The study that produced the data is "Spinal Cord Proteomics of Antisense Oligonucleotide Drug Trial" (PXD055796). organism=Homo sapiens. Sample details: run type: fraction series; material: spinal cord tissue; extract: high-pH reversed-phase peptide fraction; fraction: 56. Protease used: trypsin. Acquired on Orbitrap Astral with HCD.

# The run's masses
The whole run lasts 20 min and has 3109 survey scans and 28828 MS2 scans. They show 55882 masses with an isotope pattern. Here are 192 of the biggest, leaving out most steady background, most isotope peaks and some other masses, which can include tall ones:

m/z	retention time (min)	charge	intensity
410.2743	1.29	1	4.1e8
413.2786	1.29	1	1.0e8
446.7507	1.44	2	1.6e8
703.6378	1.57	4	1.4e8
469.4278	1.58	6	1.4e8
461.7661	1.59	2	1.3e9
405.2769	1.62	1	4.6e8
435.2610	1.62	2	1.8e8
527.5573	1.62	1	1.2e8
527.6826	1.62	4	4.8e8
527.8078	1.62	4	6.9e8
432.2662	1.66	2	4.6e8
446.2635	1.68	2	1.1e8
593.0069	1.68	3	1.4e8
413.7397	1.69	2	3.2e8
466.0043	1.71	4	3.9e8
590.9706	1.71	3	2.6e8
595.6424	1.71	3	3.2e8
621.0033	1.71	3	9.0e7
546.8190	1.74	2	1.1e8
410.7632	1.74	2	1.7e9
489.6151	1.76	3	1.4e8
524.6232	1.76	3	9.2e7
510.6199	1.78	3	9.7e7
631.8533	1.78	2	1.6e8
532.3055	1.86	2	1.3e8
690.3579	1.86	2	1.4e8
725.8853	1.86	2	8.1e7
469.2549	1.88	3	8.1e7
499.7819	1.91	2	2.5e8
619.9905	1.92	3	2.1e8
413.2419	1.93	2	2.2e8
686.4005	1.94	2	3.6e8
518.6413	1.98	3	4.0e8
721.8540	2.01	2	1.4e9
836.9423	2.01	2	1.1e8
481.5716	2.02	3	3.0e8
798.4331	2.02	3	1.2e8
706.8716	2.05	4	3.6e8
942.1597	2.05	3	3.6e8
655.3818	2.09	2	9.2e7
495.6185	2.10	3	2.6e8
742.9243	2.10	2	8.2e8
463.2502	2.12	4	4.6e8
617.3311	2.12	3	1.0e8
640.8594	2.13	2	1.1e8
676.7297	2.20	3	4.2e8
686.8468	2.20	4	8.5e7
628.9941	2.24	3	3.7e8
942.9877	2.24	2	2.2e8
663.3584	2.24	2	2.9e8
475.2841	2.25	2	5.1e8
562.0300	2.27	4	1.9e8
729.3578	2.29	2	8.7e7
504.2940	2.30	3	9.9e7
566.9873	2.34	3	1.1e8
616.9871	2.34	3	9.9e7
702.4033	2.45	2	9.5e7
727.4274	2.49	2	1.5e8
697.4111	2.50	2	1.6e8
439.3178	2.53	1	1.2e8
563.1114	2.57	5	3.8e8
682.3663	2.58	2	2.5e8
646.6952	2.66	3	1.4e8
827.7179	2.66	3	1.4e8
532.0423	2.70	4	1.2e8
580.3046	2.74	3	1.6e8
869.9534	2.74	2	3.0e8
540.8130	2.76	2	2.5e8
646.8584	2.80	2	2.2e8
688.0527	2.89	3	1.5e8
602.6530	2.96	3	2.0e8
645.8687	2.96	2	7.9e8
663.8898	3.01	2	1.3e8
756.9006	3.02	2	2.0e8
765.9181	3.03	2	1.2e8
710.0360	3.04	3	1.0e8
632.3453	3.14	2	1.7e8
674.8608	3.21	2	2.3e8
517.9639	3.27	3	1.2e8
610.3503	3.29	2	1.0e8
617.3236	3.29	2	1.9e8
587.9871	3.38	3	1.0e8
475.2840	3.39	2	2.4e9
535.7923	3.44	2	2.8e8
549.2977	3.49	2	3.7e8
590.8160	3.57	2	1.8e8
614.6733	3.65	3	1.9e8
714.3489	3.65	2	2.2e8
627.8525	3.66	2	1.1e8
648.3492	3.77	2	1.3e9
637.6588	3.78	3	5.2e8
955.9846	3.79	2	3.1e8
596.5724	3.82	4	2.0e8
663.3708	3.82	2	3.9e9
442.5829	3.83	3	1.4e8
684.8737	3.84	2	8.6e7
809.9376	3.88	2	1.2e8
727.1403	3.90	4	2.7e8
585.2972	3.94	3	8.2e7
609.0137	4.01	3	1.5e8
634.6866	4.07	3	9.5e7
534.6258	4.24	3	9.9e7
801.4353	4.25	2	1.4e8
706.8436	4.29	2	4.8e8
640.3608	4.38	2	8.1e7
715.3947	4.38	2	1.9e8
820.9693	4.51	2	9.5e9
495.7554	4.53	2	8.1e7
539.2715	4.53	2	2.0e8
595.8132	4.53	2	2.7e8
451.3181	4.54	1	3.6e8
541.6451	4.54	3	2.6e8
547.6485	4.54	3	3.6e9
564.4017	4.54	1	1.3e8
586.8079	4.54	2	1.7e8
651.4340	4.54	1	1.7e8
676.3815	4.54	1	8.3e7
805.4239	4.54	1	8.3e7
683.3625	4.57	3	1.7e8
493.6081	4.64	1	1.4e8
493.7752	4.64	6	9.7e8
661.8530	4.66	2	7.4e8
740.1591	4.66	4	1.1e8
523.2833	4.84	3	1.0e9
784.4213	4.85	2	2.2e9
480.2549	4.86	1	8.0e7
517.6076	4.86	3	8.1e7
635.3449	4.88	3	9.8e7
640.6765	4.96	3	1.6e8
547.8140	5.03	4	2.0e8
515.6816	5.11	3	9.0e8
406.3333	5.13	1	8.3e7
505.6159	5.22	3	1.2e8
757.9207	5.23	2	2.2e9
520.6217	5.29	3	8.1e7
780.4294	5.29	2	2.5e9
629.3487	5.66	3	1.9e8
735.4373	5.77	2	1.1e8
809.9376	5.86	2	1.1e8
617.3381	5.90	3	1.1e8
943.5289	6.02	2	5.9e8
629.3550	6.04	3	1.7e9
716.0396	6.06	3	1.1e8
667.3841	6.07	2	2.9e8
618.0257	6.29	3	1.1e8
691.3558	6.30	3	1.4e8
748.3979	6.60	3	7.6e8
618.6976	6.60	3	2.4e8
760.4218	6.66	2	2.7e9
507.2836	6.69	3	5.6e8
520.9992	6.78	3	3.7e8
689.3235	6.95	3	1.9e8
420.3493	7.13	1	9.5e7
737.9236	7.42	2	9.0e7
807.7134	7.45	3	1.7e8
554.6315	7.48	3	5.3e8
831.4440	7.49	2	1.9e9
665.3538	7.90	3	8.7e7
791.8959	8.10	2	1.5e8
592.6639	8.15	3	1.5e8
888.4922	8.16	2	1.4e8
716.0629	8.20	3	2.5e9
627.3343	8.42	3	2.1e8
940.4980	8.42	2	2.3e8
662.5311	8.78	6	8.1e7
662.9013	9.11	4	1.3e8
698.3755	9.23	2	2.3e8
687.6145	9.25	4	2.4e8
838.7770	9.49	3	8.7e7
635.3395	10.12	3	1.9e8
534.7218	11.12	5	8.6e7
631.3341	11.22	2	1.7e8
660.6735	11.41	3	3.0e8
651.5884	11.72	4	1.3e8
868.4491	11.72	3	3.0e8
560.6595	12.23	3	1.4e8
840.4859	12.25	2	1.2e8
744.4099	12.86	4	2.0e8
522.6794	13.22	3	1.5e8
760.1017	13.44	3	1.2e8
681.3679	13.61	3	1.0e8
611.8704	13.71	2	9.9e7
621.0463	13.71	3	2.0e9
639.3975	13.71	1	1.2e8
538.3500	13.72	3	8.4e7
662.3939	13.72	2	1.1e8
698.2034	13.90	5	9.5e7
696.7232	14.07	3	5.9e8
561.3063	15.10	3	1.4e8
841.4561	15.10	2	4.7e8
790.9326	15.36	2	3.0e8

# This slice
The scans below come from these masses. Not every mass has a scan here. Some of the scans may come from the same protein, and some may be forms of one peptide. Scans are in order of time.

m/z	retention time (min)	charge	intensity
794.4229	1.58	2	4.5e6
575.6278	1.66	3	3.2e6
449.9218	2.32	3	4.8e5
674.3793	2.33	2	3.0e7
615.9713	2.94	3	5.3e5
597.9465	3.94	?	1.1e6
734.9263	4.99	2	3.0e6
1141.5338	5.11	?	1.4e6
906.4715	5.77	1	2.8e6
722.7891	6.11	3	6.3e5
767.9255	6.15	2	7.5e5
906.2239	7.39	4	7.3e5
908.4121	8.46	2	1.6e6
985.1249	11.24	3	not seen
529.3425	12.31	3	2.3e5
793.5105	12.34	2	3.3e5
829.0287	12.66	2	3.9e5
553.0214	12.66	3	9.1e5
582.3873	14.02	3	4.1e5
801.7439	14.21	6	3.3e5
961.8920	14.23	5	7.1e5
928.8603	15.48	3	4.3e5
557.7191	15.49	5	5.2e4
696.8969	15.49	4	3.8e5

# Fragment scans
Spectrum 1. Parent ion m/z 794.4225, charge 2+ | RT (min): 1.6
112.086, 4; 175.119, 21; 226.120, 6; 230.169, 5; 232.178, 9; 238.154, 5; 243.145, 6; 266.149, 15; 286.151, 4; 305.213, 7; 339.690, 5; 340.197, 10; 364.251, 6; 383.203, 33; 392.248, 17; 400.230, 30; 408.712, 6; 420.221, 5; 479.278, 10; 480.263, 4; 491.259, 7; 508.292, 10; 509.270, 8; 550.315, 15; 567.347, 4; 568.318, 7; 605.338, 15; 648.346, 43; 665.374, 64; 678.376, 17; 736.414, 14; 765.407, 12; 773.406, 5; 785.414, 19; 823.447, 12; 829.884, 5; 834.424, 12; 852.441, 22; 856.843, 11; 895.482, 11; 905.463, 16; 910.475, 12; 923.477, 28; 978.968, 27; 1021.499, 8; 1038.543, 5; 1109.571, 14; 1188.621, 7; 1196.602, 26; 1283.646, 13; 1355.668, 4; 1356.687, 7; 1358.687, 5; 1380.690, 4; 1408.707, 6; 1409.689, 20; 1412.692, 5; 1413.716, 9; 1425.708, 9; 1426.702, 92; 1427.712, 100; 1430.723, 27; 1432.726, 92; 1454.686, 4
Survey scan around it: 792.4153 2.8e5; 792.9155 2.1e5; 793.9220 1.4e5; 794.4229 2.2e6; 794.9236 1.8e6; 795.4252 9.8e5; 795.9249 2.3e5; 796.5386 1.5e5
Ion assignments:
175.119  y1+ +R
400.230  y4+ +PGA
568.318  y6+ +PA
665.374  y7+ +P
736.414  y8+ +A
823.447  y9+ +S
910.475  y10+ +S
1038.543  y11+ +Q
1109.571  y12+ +A
1196.602  y13+ +S
392.248  b1+ +(tmtpro)-S
479.278  b2+ +S
550.315  b3+ +A
678.376  b4+ +Q
765.407  b5+ +S
852.441  b6+ +S
923.477  b7+ +A
1188.621  b10+ +PPA
1413.716  b13+ +PGA
286.151  y3-NH3+
383.203  y4-NH3+
648.346  y7-NH3+
1021.499  y11-NH3+
834.424  b6-H2O+
905.463  b7-H2O+
364.251  a1+
895.482  a7+
785.414  p-H2O++
226.120  internal-APG
266.149  internal-APP
420.221  internal-PPAPG
491.259  internal-PPAPGA
112.086  imm R-NH3
305.213  cleaved tag
First choice: (tmtpro)-SSAQSSAPPAPGAR (high)
From: MAP6 domain-containing protein 1 (MAP6D1, Q9H9H5)

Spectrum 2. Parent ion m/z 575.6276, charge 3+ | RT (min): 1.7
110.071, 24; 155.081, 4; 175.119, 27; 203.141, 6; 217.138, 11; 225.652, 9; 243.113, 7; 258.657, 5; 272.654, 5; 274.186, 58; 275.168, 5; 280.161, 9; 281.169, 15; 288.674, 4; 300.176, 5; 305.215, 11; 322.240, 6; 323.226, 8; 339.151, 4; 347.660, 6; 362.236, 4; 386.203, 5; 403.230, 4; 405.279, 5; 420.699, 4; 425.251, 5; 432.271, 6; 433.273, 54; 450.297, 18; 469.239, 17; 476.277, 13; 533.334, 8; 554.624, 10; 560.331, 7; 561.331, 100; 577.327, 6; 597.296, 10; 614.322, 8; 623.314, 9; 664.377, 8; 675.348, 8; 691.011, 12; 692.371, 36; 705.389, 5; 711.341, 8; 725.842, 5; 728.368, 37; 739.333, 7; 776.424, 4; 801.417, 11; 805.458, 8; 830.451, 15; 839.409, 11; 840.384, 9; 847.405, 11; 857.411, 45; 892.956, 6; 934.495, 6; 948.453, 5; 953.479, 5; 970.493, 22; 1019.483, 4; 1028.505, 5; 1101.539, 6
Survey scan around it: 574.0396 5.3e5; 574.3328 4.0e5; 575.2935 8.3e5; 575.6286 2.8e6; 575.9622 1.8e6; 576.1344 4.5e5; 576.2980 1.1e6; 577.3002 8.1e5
Ion assignments:
175.119  y1+ +R
274.186  y2+ +V
433.273  b1+ +(tmtpro)-Q
561.331  b2+ +Q
692.371  b3+ +M
805.458  b4+ +L
934.495  b5+ +E
675.348  b3-NH3+
405.279  a1+
533.334  a2+
664.377  a3+
305.215  cleaved tag
First choice: (tmtpro)-QQMLEWEMAVR (high)
From: Spectrin beta chain, non-erythrocytic 2 (SPTBN2, O15020)

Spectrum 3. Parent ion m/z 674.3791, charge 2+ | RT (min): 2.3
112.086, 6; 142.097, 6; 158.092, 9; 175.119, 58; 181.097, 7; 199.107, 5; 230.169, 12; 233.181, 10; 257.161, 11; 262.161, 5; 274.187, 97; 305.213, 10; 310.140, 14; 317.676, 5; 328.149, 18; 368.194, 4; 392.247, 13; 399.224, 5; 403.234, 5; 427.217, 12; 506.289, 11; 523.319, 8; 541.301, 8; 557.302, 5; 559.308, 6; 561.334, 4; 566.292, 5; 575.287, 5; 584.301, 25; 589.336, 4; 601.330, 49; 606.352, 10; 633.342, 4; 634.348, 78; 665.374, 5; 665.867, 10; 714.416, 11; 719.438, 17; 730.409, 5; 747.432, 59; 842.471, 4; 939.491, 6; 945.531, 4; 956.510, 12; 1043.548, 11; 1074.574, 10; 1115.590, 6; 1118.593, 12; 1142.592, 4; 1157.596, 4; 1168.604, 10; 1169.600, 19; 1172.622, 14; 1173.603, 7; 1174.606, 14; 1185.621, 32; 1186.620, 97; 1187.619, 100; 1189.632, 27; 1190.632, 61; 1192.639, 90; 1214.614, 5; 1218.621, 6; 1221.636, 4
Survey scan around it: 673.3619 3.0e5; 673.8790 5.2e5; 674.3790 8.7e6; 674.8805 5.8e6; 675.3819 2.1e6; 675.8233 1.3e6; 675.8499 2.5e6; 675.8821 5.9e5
Ion assignments:
175.119  y1+ +R
274.187  y2+ +V
403.234  y3+ +E
601.330  y5+ +PT
714.416  y6+ +I
842.471  y7+ +Q
956.510  y8+ +N
392.247  b1+ +(tmtpro)-S
506.289  b2+ +N
634.348  b3+ +Q
747.432  b4+ +I
945.531  b6+ +PT
1074.574  b7+ +E
158.092  y1-NH3+
257.161  y2-NH3+
584.301  y5-NH3+
939.491  y8-NH3+
730.409  b4-NH3+
606.352  a3+
719.438  a4+
665.374  p-H2O++
665.867  p-NH3++
181.097  internal-PT-H2O
199.107  internal-PT
310.140  internal-PTE-H2O
328.149  internal-PTE
427.217  internal-PTEV
112.086  imm R-NH3
305.213  cleaved tag
First choice: (tmtpro)-SNQIPTEVR (high)
From: FUN14 domain-containing protein 2 (FUNDC2, Q9BWH2)

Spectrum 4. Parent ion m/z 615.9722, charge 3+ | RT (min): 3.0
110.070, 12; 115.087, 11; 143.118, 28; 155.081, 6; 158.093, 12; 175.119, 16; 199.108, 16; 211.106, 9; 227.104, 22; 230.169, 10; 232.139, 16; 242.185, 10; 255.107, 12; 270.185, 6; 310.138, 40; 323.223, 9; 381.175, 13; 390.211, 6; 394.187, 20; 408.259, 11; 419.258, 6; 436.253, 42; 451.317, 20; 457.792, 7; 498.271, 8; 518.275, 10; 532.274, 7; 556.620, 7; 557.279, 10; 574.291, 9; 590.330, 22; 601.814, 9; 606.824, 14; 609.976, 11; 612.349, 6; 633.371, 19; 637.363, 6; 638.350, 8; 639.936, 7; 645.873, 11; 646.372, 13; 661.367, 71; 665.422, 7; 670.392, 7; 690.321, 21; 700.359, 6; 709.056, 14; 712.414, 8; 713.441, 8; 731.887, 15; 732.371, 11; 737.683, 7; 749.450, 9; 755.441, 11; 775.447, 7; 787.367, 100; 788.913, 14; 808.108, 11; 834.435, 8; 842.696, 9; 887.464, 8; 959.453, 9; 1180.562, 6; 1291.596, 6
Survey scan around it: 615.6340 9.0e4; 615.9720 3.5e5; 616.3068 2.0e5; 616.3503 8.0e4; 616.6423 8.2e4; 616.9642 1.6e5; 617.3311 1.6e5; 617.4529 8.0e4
Ion assignments:
175.119  y1+ +R
390.211  y4+ +GAS
518.275  y6+ +GA
690.321  y8+ +GD
787.367  y9+ +P
394.187  y9++
959.453  y11+ +TA
436.253  b1+ +(tmtpro)-M
590.330  b3+ +PG
661.367  b4+ +A
887.464  b6+ +PE
158.093  y1-NH3+
408.259  a1+
633.371  a4+
609.976  p-H2O+++
First choice: (tmtpro)-MPGAPETAPGDGAGASR (high)
From: Rho-associated protein kinase 2 (ROCK2, O75116)

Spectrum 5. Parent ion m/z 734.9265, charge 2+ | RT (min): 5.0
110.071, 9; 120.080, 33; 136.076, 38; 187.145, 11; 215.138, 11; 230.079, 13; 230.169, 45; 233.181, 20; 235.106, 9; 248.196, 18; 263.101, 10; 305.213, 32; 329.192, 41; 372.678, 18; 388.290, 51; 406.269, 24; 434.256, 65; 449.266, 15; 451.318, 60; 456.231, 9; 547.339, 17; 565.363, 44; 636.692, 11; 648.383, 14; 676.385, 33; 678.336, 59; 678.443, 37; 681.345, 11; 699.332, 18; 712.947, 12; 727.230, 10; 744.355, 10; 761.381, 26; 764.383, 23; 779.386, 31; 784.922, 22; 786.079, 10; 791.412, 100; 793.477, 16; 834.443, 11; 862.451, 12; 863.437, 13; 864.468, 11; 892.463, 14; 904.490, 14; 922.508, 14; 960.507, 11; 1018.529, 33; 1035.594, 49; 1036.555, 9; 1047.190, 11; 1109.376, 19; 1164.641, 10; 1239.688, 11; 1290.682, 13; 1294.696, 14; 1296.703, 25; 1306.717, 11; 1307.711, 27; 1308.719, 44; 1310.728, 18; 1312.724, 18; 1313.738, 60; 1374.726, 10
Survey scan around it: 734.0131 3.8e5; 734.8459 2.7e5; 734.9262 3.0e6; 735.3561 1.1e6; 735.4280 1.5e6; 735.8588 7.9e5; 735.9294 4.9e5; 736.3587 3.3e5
Ion assignments:
451.318  y1+ +K(tmtpro)
565.363  y2+ +N
678.443  y3+ +L
793.477  y4+ +D
922.508  y5+ +E
1035.594  y6+ +L
434.256  b1+ +(tmtpro)-E
547.339  b2+ +L
676.385  b3+ +E
791.412  b4+ +D
904.490  b5+ +L
1018.529  b6+ +N
406.269  a1+
648.383  a3+
305.213  cleaved tag
First choice: (tmtpro)-ELEDLNK(tmtpro) (high)
From: 3',5'-cyclic-AMP phosphodiesterase 4B (PDE4B, Q07343) (or a close relative)

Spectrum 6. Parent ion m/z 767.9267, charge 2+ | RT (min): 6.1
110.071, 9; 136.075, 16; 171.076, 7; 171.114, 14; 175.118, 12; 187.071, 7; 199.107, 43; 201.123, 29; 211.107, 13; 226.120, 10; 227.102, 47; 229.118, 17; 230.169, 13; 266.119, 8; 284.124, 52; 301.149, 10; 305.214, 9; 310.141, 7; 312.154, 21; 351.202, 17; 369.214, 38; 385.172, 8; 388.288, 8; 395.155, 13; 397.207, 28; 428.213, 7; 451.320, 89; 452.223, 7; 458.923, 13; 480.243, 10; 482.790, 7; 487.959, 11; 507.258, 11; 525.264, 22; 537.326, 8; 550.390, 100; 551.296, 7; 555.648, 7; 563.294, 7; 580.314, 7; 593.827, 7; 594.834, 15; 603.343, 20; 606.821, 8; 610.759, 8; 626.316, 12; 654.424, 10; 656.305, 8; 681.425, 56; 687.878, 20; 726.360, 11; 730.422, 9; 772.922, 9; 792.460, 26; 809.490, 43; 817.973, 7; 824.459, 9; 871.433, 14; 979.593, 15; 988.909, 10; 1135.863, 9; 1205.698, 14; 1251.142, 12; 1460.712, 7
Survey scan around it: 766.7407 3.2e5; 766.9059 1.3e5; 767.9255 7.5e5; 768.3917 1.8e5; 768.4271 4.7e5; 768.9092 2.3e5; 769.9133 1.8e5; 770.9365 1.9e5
Ion assignments:
451.320  y1+ +K(tmtpro)
550.390  y2+ +V
681.425  y3+ +M
809.490  y4+ +Q
979.593  y6+ +GL
1205.698  y8+ +PE
603.343  y8++
229.118  b2+ +EV
726.360  b7+
792.460  y4-NH3+
594.834  y8-NH3++
211.107  b2-H2O+
312.154  b3-H2O+
201.123  a2+
171.114  internal-GL
187.071  internal-EG
199.107  internal-TP
227.102  internal-PE
284.124  internal-PEG
385.172  internal-TPEG
397.207  internal-PEGL
428.213  internal-EGLQ
525.264  internal-PEGLQ
656.305  internal-PEGLQM
305.214  cleaved tag
First choice: EVTPEGLQMVK(tmtpro) (high)
From: Bifunctional phosphoribosylaminoimidazole carboxylase/phosphoribosylaminoimidazole succinocarboxamide synthetase (PAICS, P22234)

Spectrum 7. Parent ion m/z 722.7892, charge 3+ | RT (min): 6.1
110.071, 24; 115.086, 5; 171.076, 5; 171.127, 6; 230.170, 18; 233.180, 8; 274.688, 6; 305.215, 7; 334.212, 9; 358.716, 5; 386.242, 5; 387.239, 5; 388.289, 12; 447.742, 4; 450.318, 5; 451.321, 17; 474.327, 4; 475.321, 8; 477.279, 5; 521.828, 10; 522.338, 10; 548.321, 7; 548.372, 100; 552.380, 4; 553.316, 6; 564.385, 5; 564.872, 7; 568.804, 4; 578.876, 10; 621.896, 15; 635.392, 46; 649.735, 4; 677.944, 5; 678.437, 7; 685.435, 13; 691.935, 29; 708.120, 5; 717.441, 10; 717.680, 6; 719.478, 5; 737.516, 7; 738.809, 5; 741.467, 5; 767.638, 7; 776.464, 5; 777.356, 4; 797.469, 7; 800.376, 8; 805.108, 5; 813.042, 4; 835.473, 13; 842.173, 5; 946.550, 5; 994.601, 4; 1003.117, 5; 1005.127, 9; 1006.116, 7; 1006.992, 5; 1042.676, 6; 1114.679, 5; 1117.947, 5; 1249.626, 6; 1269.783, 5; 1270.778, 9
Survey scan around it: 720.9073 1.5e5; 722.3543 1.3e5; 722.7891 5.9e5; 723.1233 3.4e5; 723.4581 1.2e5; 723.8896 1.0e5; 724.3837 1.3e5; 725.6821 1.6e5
Ion assignments:
451.321  y1+ +K(tmtpro)
548.372  y2+ +P
274.688  y2++
685.435  y3+ +H
737.516  b1+ +(tmtpro)-K(tmtpro)
521.828  b4++ +FGT
1269.783  b6+ +IN
635.392  b6++
691.935  b7++ +I
741.467  b8++ +V
994.601  y6-NH3+
110.071  imm H
305.215  cleaved tag
First choice: (tmtpro)-K(tmtpro)FGTINIVHPK(tmtpro) (high)
From: Phosphoserine aminotransferase (PSAT1, Q9Y617)

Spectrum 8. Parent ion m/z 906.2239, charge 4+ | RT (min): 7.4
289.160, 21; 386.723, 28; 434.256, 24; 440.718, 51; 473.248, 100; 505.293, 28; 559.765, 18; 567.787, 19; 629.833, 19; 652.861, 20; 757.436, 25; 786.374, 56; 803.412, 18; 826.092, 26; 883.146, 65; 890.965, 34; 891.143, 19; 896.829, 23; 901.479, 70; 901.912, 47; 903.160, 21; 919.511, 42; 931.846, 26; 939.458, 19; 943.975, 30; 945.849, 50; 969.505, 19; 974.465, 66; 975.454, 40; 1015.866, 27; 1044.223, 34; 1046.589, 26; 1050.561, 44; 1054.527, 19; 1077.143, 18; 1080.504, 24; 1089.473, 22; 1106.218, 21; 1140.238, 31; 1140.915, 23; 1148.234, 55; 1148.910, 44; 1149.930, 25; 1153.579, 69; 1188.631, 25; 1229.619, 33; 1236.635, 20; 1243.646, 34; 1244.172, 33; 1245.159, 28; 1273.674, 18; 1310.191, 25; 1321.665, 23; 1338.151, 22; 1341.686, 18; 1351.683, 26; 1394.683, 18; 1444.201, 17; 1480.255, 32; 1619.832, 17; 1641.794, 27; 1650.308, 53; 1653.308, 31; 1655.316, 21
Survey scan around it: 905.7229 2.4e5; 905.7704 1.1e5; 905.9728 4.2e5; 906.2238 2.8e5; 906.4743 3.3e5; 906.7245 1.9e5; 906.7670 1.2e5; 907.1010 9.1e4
Ion assignments:
473.248  y5+
786.374  y8+ +PSE
974.465  y10+ +ST
1089.473  y11+ +N(deam)
434.256  b1+ +(tmtpro)-E
505.293  b2+ +A
919.511  b6+
757.436  b11++
901.479  p-NH3++++
First choice: (tmtpro)-EAATLEVERPLPMEVEK(tmtpro)N(deam)STPSEPGSGR with an M+2 precursor (medium)
From: Hepatoma-derived growth factor (HDGF, P51858), if the peptide is right

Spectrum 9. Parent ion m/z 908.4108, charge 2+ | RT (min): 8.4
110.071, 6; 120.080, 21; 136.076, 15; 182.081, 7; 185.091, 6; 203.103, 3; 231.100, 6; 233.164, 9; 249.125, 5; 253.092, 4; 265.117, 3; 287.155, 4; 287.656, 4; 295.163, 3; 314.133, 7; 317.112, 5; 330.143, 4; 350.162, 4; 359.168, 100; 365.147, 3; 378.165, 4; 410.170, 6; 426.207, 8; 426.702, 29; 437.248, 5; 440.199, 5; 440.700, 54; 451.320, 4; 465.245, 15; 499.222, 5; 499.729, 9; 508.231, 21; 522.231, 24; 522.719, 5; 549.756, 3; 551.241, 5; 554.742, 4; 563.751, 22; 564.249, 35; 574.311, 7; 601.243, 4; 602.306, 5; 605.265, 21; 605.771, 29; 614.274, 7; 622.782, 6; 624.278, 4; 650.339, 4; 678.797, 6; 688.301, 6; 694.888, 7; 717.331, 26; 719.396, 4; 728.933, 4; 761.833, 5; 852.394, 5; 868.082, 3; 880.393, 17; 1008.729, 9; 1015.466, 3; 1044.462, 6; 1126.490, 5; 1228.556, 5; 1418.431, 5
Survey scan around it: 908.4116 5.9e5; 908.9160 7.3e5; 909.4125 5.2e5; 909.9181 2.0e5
Ion assignments:
182.081  y1+ +Y
295.163  y2+ +L
465.245  b1+ +(tmtpro)-C(cam)
602.306  b2+ +H
717.331  b3+ +D
880.393  b4+ +Y
522.231  b5++ +Y
1126.490  b6-H2O+
563.751  b6-H2O++
614.274  b7-H2O++
678.797  b8-H2O++
437.248  a1+
574.311  a2+
852.394  a4+
378.165  internal-TEF
110.071  imm H
120.080  imm F
136.076  imm Y
First choice: (tmtpro)-C(cam)HDYYTTEFLY (high)
From: ATP-dependent 6-phosphofructokinase, liver type (PFKL, P17858)

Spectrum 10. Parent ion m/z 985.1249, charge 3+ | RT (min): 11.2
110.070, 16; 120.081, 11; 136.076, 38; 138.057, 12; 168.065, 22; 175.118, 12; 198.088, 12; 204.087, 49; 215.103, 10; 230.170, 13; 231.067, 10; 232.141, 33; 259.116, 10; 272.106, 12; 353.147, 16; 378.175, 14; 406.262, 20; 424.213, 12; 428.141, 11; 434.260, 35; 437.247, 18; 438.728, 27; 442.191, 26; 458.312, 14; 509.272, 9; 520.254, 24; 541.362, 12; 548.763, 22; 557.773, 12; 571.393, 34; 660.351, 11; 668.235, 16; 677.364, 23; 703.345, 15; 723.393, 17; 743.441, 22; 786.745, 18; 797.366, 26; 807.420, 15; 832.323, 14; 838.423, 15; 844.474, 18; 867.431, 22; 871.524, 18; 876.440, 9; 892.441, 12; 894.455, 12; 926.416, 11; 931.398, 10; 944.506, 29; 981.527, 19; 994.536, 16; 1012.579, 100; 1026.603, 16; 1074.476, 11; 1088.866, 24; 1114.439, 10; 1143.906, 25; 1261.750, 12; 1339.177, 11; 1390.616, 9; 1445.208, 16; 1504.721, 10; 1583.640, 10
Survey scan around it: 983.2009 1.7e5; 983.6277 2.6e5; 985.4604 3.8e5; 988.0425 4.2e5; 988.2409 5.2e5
Ion assignments:
175.118  y1+ +R
232.141  y2+ +G
458.312  y4+ +LI
571.393  y5+ +L
743.441  y7+ +GD
1012.579  y10+ +PAT
434.260  b1+ +(tmtpro)-E
660.351  b3+ +PE
807.420  b4+ +F
894.455  b5+ +S
703.345  y13-NH3++
876.440  b5-H2O+
406.262  a1+
442.191  internal-PATGD
120.081  imm F
136.076  imm Y
First choice: (tmtpro)-EPEFSYGC(cam)AEGSC(cam)YPATGDLLIGR (fairly high)
From: Laminin subunit beta-1 (LAMB1, P07942)

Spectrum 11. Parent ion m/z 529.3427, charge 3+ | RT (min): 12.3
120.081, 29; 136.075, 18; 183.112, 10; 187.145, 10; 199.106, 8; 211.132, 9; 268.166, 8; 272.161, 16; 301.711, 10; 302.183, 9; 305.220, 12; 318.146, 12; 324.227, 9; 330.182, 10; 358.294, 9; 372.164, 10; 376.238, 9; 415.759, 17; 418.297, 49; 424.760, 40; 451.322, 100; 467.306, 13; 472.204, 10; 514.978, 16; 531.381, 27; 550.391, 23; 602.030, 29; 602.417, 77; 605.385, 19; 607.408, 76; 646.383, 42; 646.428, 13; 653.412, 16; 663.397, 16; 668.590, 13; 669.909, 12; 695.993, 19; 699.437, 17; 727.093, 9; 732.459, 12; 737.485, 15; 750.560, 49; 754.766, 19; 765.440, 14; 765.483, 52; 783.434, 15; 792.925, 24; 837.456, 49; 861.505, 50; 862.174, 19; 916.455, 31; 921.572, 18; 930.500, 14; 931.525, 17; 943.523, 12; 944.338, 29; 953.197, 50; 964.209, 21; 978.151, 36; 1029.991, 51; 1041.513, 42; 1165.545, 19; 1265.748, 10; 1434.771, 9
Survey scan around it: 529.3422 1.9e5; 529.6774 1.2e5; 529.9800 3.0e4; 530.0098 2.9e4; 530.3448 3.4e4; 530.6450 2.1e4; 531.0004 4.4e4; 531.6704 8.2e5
Ion assignments:
451.322  y1+ +K(tmtpro)
550.391  y2+ +V
607.408  y3+ +G
418.297  b1+ +(tmtpro)-L
531.381  b2+ +L
602.417  b3+ +A
765.483  b4+ +Y
737.485  a4+
272.161  internal-TLG
136.075  imm Y
First choice: (tmtpro)-LLAYTLGVK(tmtpro) (high)
From: Elongation factor 1-alpha 1 (EEF1A1, P68104) (or a close relative)

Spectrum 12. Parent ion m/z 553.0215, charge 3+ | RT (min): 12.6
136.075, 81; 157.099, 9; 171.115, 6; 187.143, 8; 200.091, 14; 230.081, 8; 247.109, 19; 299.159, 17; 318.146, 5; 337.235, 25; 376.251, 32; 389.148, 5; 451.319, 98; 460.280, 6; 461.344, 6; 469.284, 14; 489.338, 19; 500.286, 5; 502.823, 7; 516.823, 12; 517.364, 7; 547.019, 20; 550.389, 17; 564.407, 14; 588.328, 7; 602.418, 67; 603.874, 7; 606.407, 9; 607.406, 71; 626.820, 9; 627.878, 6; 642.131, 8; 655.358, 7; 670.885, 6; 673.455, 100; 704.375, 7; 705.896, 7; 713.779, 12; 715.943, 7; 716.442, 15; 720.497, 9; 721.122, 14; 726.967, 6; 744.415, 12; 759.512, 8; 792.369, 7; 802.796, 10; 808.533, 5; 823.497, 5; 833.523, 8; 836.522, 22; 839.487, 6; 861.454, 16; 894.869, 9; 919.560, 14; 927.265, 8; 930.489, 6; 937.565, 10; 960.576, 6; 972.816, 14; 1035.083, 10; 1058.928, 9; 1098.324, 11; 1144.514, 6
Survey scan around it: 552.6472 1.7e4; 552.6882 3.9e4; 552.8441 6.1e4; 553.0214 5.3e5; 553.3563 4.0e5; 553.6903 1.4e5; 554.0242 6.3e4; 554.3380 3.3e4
Against scan 11, the neutral mass is about 71.04 Da heavier. Shared peaks include scan 11's y1+, y2+ and y3+. Shifted by that mass: scan 11's b1+ to 489.338 (b2+ here), b2+ to 602.418 (b3+ here), b3+ to 673.455 (b4+ here), b4+ to 836.522 (b5+ here).
Ion assignments:
451.319  y1+ +K(tmtpro)
550.389  y2+ +V
607.406  y3+ +G
720.497  y4+ +L
376.251  b1+ +(tmtpro)-A
489.338  b2+ +L
602.418  b3+ +L
673.455  b4+ +A
836.522  b5+ +Y
937.565  b6+ +T
919.560  b6-H2O+
461.344  a2+
547.019  p-H2O+++
157.099  internal-GV
136.075  imm Y
First choice: (tmtpro)-ALLAYTLGVK(tmtpro) (high)
From: Elongation factor 1-alpha 1 (EEF1A1, P68104) (or a close relative)

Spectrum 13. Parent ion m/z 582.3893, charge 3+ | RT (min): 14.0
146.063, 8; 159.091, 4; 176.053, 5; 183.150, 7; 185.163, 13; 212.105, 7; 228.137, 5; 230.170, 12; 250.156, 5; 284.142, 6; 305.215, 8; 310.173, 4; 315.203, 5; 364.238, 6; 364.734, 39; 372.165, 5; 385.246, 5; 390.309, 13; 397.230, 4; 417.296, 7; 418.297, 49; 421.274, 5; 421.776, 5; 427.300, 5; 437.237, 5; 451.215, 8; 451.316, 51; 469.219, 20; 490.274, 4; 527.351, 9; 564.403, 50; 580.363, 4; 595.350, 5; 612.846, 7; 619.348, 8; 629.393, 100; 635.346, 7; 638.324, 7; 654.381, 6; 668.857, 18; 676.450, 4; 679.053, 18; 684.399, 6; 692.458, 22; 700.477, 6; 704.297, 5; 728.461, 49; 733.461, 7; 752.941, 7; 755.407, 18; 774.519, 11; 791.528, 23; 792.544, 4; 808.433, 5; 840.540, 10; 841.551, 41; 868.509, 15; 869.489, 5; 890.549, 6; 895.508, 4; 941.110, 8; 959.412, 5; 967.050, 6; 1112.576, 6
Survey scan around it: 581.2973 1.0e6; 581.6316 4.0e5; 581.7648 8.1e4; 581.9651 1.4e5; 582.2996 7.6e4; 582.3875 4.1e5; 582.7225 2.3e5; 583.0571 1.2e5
Ion assignments:
451.316  y1+ +K(tmtpro)
564.403  y2+ +L
692.458  y3+ +Q
791.528  y4+ +V
418.297  b1+ +(tmtpro)-L
629.393  b3+ +PN
728.461  b4+ +V
841.551  b5+ +L
305.215  cleaved tag
First choice: (tmtpro)-LPNVLIVQLK(tmtpro) (high)
From: Ubiquitin carboxyl-terminal hydrolase 19 (USP19, O94966)

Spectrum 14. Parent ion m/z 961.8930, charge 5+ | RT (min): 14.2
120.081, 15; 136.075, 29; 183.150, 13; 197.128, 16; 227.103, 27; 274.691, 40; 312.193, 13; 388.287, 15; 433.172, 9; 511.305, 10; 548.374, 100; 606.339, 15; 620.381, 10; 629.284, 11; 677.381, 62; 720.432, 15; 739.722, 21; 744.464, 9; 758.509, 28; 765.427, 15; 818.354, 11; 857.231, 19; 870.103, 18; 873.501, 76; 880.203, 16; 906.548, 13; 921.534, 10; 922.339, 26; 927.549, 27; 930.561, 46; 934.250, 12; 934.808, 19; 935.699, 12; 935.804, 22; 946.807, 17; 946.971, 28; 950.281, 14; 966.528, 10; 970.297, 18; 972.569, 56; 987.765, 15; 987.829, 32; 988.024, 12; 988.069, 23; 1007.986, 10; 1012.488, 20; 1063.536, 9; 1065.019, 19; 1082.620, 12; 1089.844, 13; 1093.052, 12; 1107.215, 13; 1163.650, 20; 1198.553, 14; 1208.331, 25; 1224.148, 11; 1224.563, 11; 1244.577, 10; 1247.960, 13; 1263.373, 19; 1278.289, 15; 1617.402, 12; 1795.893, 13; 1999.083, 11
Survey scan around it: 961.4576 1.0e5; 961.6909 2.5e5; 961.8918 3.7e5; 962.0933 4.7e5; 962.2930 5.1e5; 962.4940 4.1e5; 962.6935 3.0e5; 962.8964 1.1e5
Ion assignments:
548.374  y2+ +PK(tmtpro)
274.691  y2++
758.509  y4+ +PI
934.808  y19+++
1107.215  y24+++
1278.289  y29+++
606.339  b3+ +(tmtpro)-ETA
677.381  b4+ +A
873.501  b6+ +PV
972.569  b7+ +V
120.081  imm F
First choice: (tmtpro)-ETAAPVVPELSSDIDSSNFDDIEDDK(tmtpro)GDVETFPIPK(tmtpro) with an M+1 precursor (low)
From: Rho-associated protein kinase 2 (ROCK2, O75116), if the peptide is right

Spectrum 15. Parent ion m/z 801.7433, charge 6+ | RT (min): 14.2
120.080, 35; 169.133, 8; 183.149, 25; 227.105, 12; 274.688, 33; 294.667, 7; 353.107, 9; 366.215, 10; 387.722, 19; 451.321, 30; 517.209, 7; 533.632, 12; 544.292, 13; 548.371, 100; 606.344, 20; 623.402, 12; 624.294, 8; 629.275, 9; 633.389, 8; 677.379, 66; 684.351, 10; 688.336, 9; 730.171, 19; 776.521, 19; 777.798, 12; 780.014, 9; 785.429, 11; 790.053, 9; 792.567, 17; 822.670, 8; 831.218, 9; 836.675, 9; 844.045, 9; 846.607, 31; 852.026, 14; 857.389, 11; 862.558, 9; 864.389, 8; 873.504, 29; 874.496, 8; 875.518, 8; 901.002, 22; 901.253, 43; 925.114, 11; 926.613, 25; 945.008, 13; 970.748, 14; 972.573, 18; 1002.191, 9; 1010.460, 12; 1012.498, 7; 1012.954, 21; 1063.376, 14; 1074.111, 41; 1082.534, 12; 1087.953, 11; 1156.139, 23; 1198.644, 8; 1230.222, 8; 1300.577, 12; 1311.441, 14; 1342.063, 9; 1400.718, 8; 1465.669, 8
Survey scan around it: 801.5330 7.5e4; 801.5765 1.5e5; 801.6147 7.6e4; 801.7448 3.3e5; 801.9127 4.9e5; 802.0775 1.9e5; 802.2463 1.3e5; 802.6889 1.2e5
Ion assignments:
451.321  y1+ +K(tmtpro)
548.371  y2+ +P
274.688  y2++
1156.139  y15++
606.344  b3+ +(tmtpro)-ETA
677.379  b4+ +A
873.504  b6+ +PV
972.573  b7+ +V
1198.644  b9+ +PE
629.275  internal-PELSSD
120.080  imm F
First choice: (tmtpro)-ETAAPVVPELSSDIDSSNFDDIEDDK(tmtpro)GDVETFPIPK(tmtpro) with an M+1 precursor (low)
From: Rho-associated protein kinase 2 (ROCK2, O75116), if the peptide is right

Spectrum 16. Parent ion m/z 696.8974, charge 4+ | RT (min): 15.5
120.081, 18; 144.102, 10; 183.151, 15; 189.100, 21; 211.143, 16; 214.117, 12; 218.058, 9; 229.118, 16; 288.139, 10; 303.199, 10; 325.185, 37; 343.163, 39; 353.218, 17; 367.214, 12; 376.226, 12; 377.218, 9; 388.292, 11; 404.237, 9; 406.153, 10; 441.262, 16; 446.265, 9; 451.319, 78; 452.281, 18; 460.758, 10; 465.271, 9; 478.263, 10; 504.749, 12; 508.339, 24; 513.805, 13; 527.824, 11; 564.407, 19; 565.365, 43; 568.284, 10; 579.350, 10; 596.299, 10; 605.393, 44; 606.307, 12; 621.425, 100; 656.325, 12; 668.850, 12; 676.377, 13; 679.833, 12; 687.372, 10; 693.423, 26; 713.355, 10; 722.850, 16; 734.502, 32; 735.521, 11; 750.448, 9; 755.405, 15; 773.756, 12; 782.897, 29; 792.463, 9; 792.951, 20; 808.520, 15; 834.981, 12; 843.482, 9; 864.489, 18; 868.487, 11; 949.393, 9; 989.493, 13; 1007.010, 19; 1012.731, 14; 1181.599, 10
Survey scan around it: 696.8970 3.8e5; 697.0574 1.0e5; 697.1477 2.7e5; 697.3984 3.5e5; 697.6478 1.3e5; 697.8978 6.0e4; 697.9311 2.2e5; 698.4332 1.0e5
Ion assignments:
451.319  y1+ +K(tmtpro)
564.407  y2+ +L
621.425  y3+ +G
734.502  y4+ +I
452.281  b1+ +(tmtpro)-F
565.365  b2+ +L
693.423  b3+ +Q
750.448  b4+ +G
864.489  b6+ +GG
325.185  internal-PLN
120.081  imm F
First choice: (tmtpro)-FLQGGGC(cam)GQFSAVPLNLIGLK(tmtpro) (fairly high)
From: Phosphoserine aminotransferase (PSAT1, Q9Y617)

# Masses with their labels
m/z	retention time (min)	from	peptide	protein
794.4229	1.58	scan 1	(tmtpro)-SSAQSSAPPAPGAR	MAP6D1
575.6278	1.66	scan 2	(tmtpro)-QQMLEWEMAVR	SPTBN2
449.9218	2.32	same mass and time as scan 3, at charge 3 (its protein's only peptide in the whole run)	(tmtpro)-SNQIPTEVR	FUNDC2 (rests on one peptide)
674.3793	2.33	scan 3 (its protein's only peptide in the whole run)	(tmtpro)-SNQIPTEVR	FUNDC2 (rests on one peptide)
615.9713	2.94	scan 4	(tmtpro)-MPGAPETAPGDGAGASR	ROCK2
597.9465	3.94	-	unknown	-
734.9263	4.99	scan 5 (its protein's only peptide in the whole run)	(tmtpro)-ELEDLNK(tmtpro)	PDE4B (or a close relative) (rests on one peptide)
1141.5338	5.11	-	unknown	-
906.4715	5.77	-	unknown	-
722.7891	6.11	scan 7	(tmtpro)-K(tmtpro)FGTINIVHPK(tmtpro)	PSAT1
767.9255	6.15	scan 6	EVTPEGLQMVK(tmtpro)	PAICS
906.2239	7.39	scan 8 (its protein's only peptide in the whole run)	(tmtpro)-EAATLEVERPLPMEVEK(tmtpro)N(deam)STPSEPGSGR with an M+2 precursor (uncertain)	HDGF, if the peptide is right (rests on one peptide)
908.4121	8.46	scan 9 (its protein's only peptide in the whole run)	(tmtpro)-C(cam)HDYYTTEFLY	PFKL (rests on one peptide)
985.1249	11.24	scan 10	(tmtpro)-EPEFSYGC(cam)AEGSC(cam)YPATGDLLIGR	LAMB1
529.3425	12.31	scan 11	(tmtpro)-LLAYTLGVK(tmtpro)	EEF1A1 (or a close relative)
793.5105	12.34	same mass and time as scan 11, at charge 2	(tmtpro)-LLAYTLGVK(tmtpro)	EEF1A1 (or a close relative)
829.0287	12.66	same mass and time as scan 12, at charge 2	(tmtpro)-ALLAYTLGVK(tmtpro)	EEF1A1 (or a close relative)
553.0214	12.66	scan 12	(tmtpro)-ALLAYTLGVK(tmtpro)	EEF1A1 (or a close relative)
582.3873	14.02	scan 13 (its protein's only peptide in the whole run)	(tmtpro)-LPNVLIVQLK(tmtpro)	USP19 (rests on one peptide)
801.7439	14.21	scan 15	(tmtpro)-ETAAPVVPELSSDIDSSNFDDIEDDK(tmtpro)GDVETFPIPK(tmtpro) with an M+1 precursor (uncertain)	ROCK2, if the peptide is right
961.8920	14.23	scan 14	(tmtpro)-ETAAPVVPELSSDIDSSNFDDIEDDK(tmtpro)GDVETFPIPK(tmtpro) with an M+1 precursor (uncertain)	ROCK2, if the peptide is right
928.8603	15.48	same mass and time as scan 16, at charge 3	(tmtpro)-FLQGGGC(cam)GQFSAVPLNLIGLK(tmtpro)	PSAT1
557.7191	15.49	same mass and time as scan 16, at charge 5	(tmtpro)-FLQGGGC(cam)GQFSAVPLNLIGLK(tmtpro)	PSAT1
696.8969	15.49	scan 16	(tmtpro)-FLQGGGC(cam)GQFSAVPLNLIGLK(tmtpro)	PSAT1

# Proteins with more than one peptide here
- Scans 7 and 16: 2 peptides of Phosphoserine aminotransferase (PSAT1, Q9Y617). These scans cover residues 74-94 and 117-127 of its 370 residues.
- Scans 11 and 12: 2 peptides of Elongation factor 1-alpha 1 (EEF1A1, P68104). These scans cover residues 137-146 of its 462 residues. Each could also come from a close relative.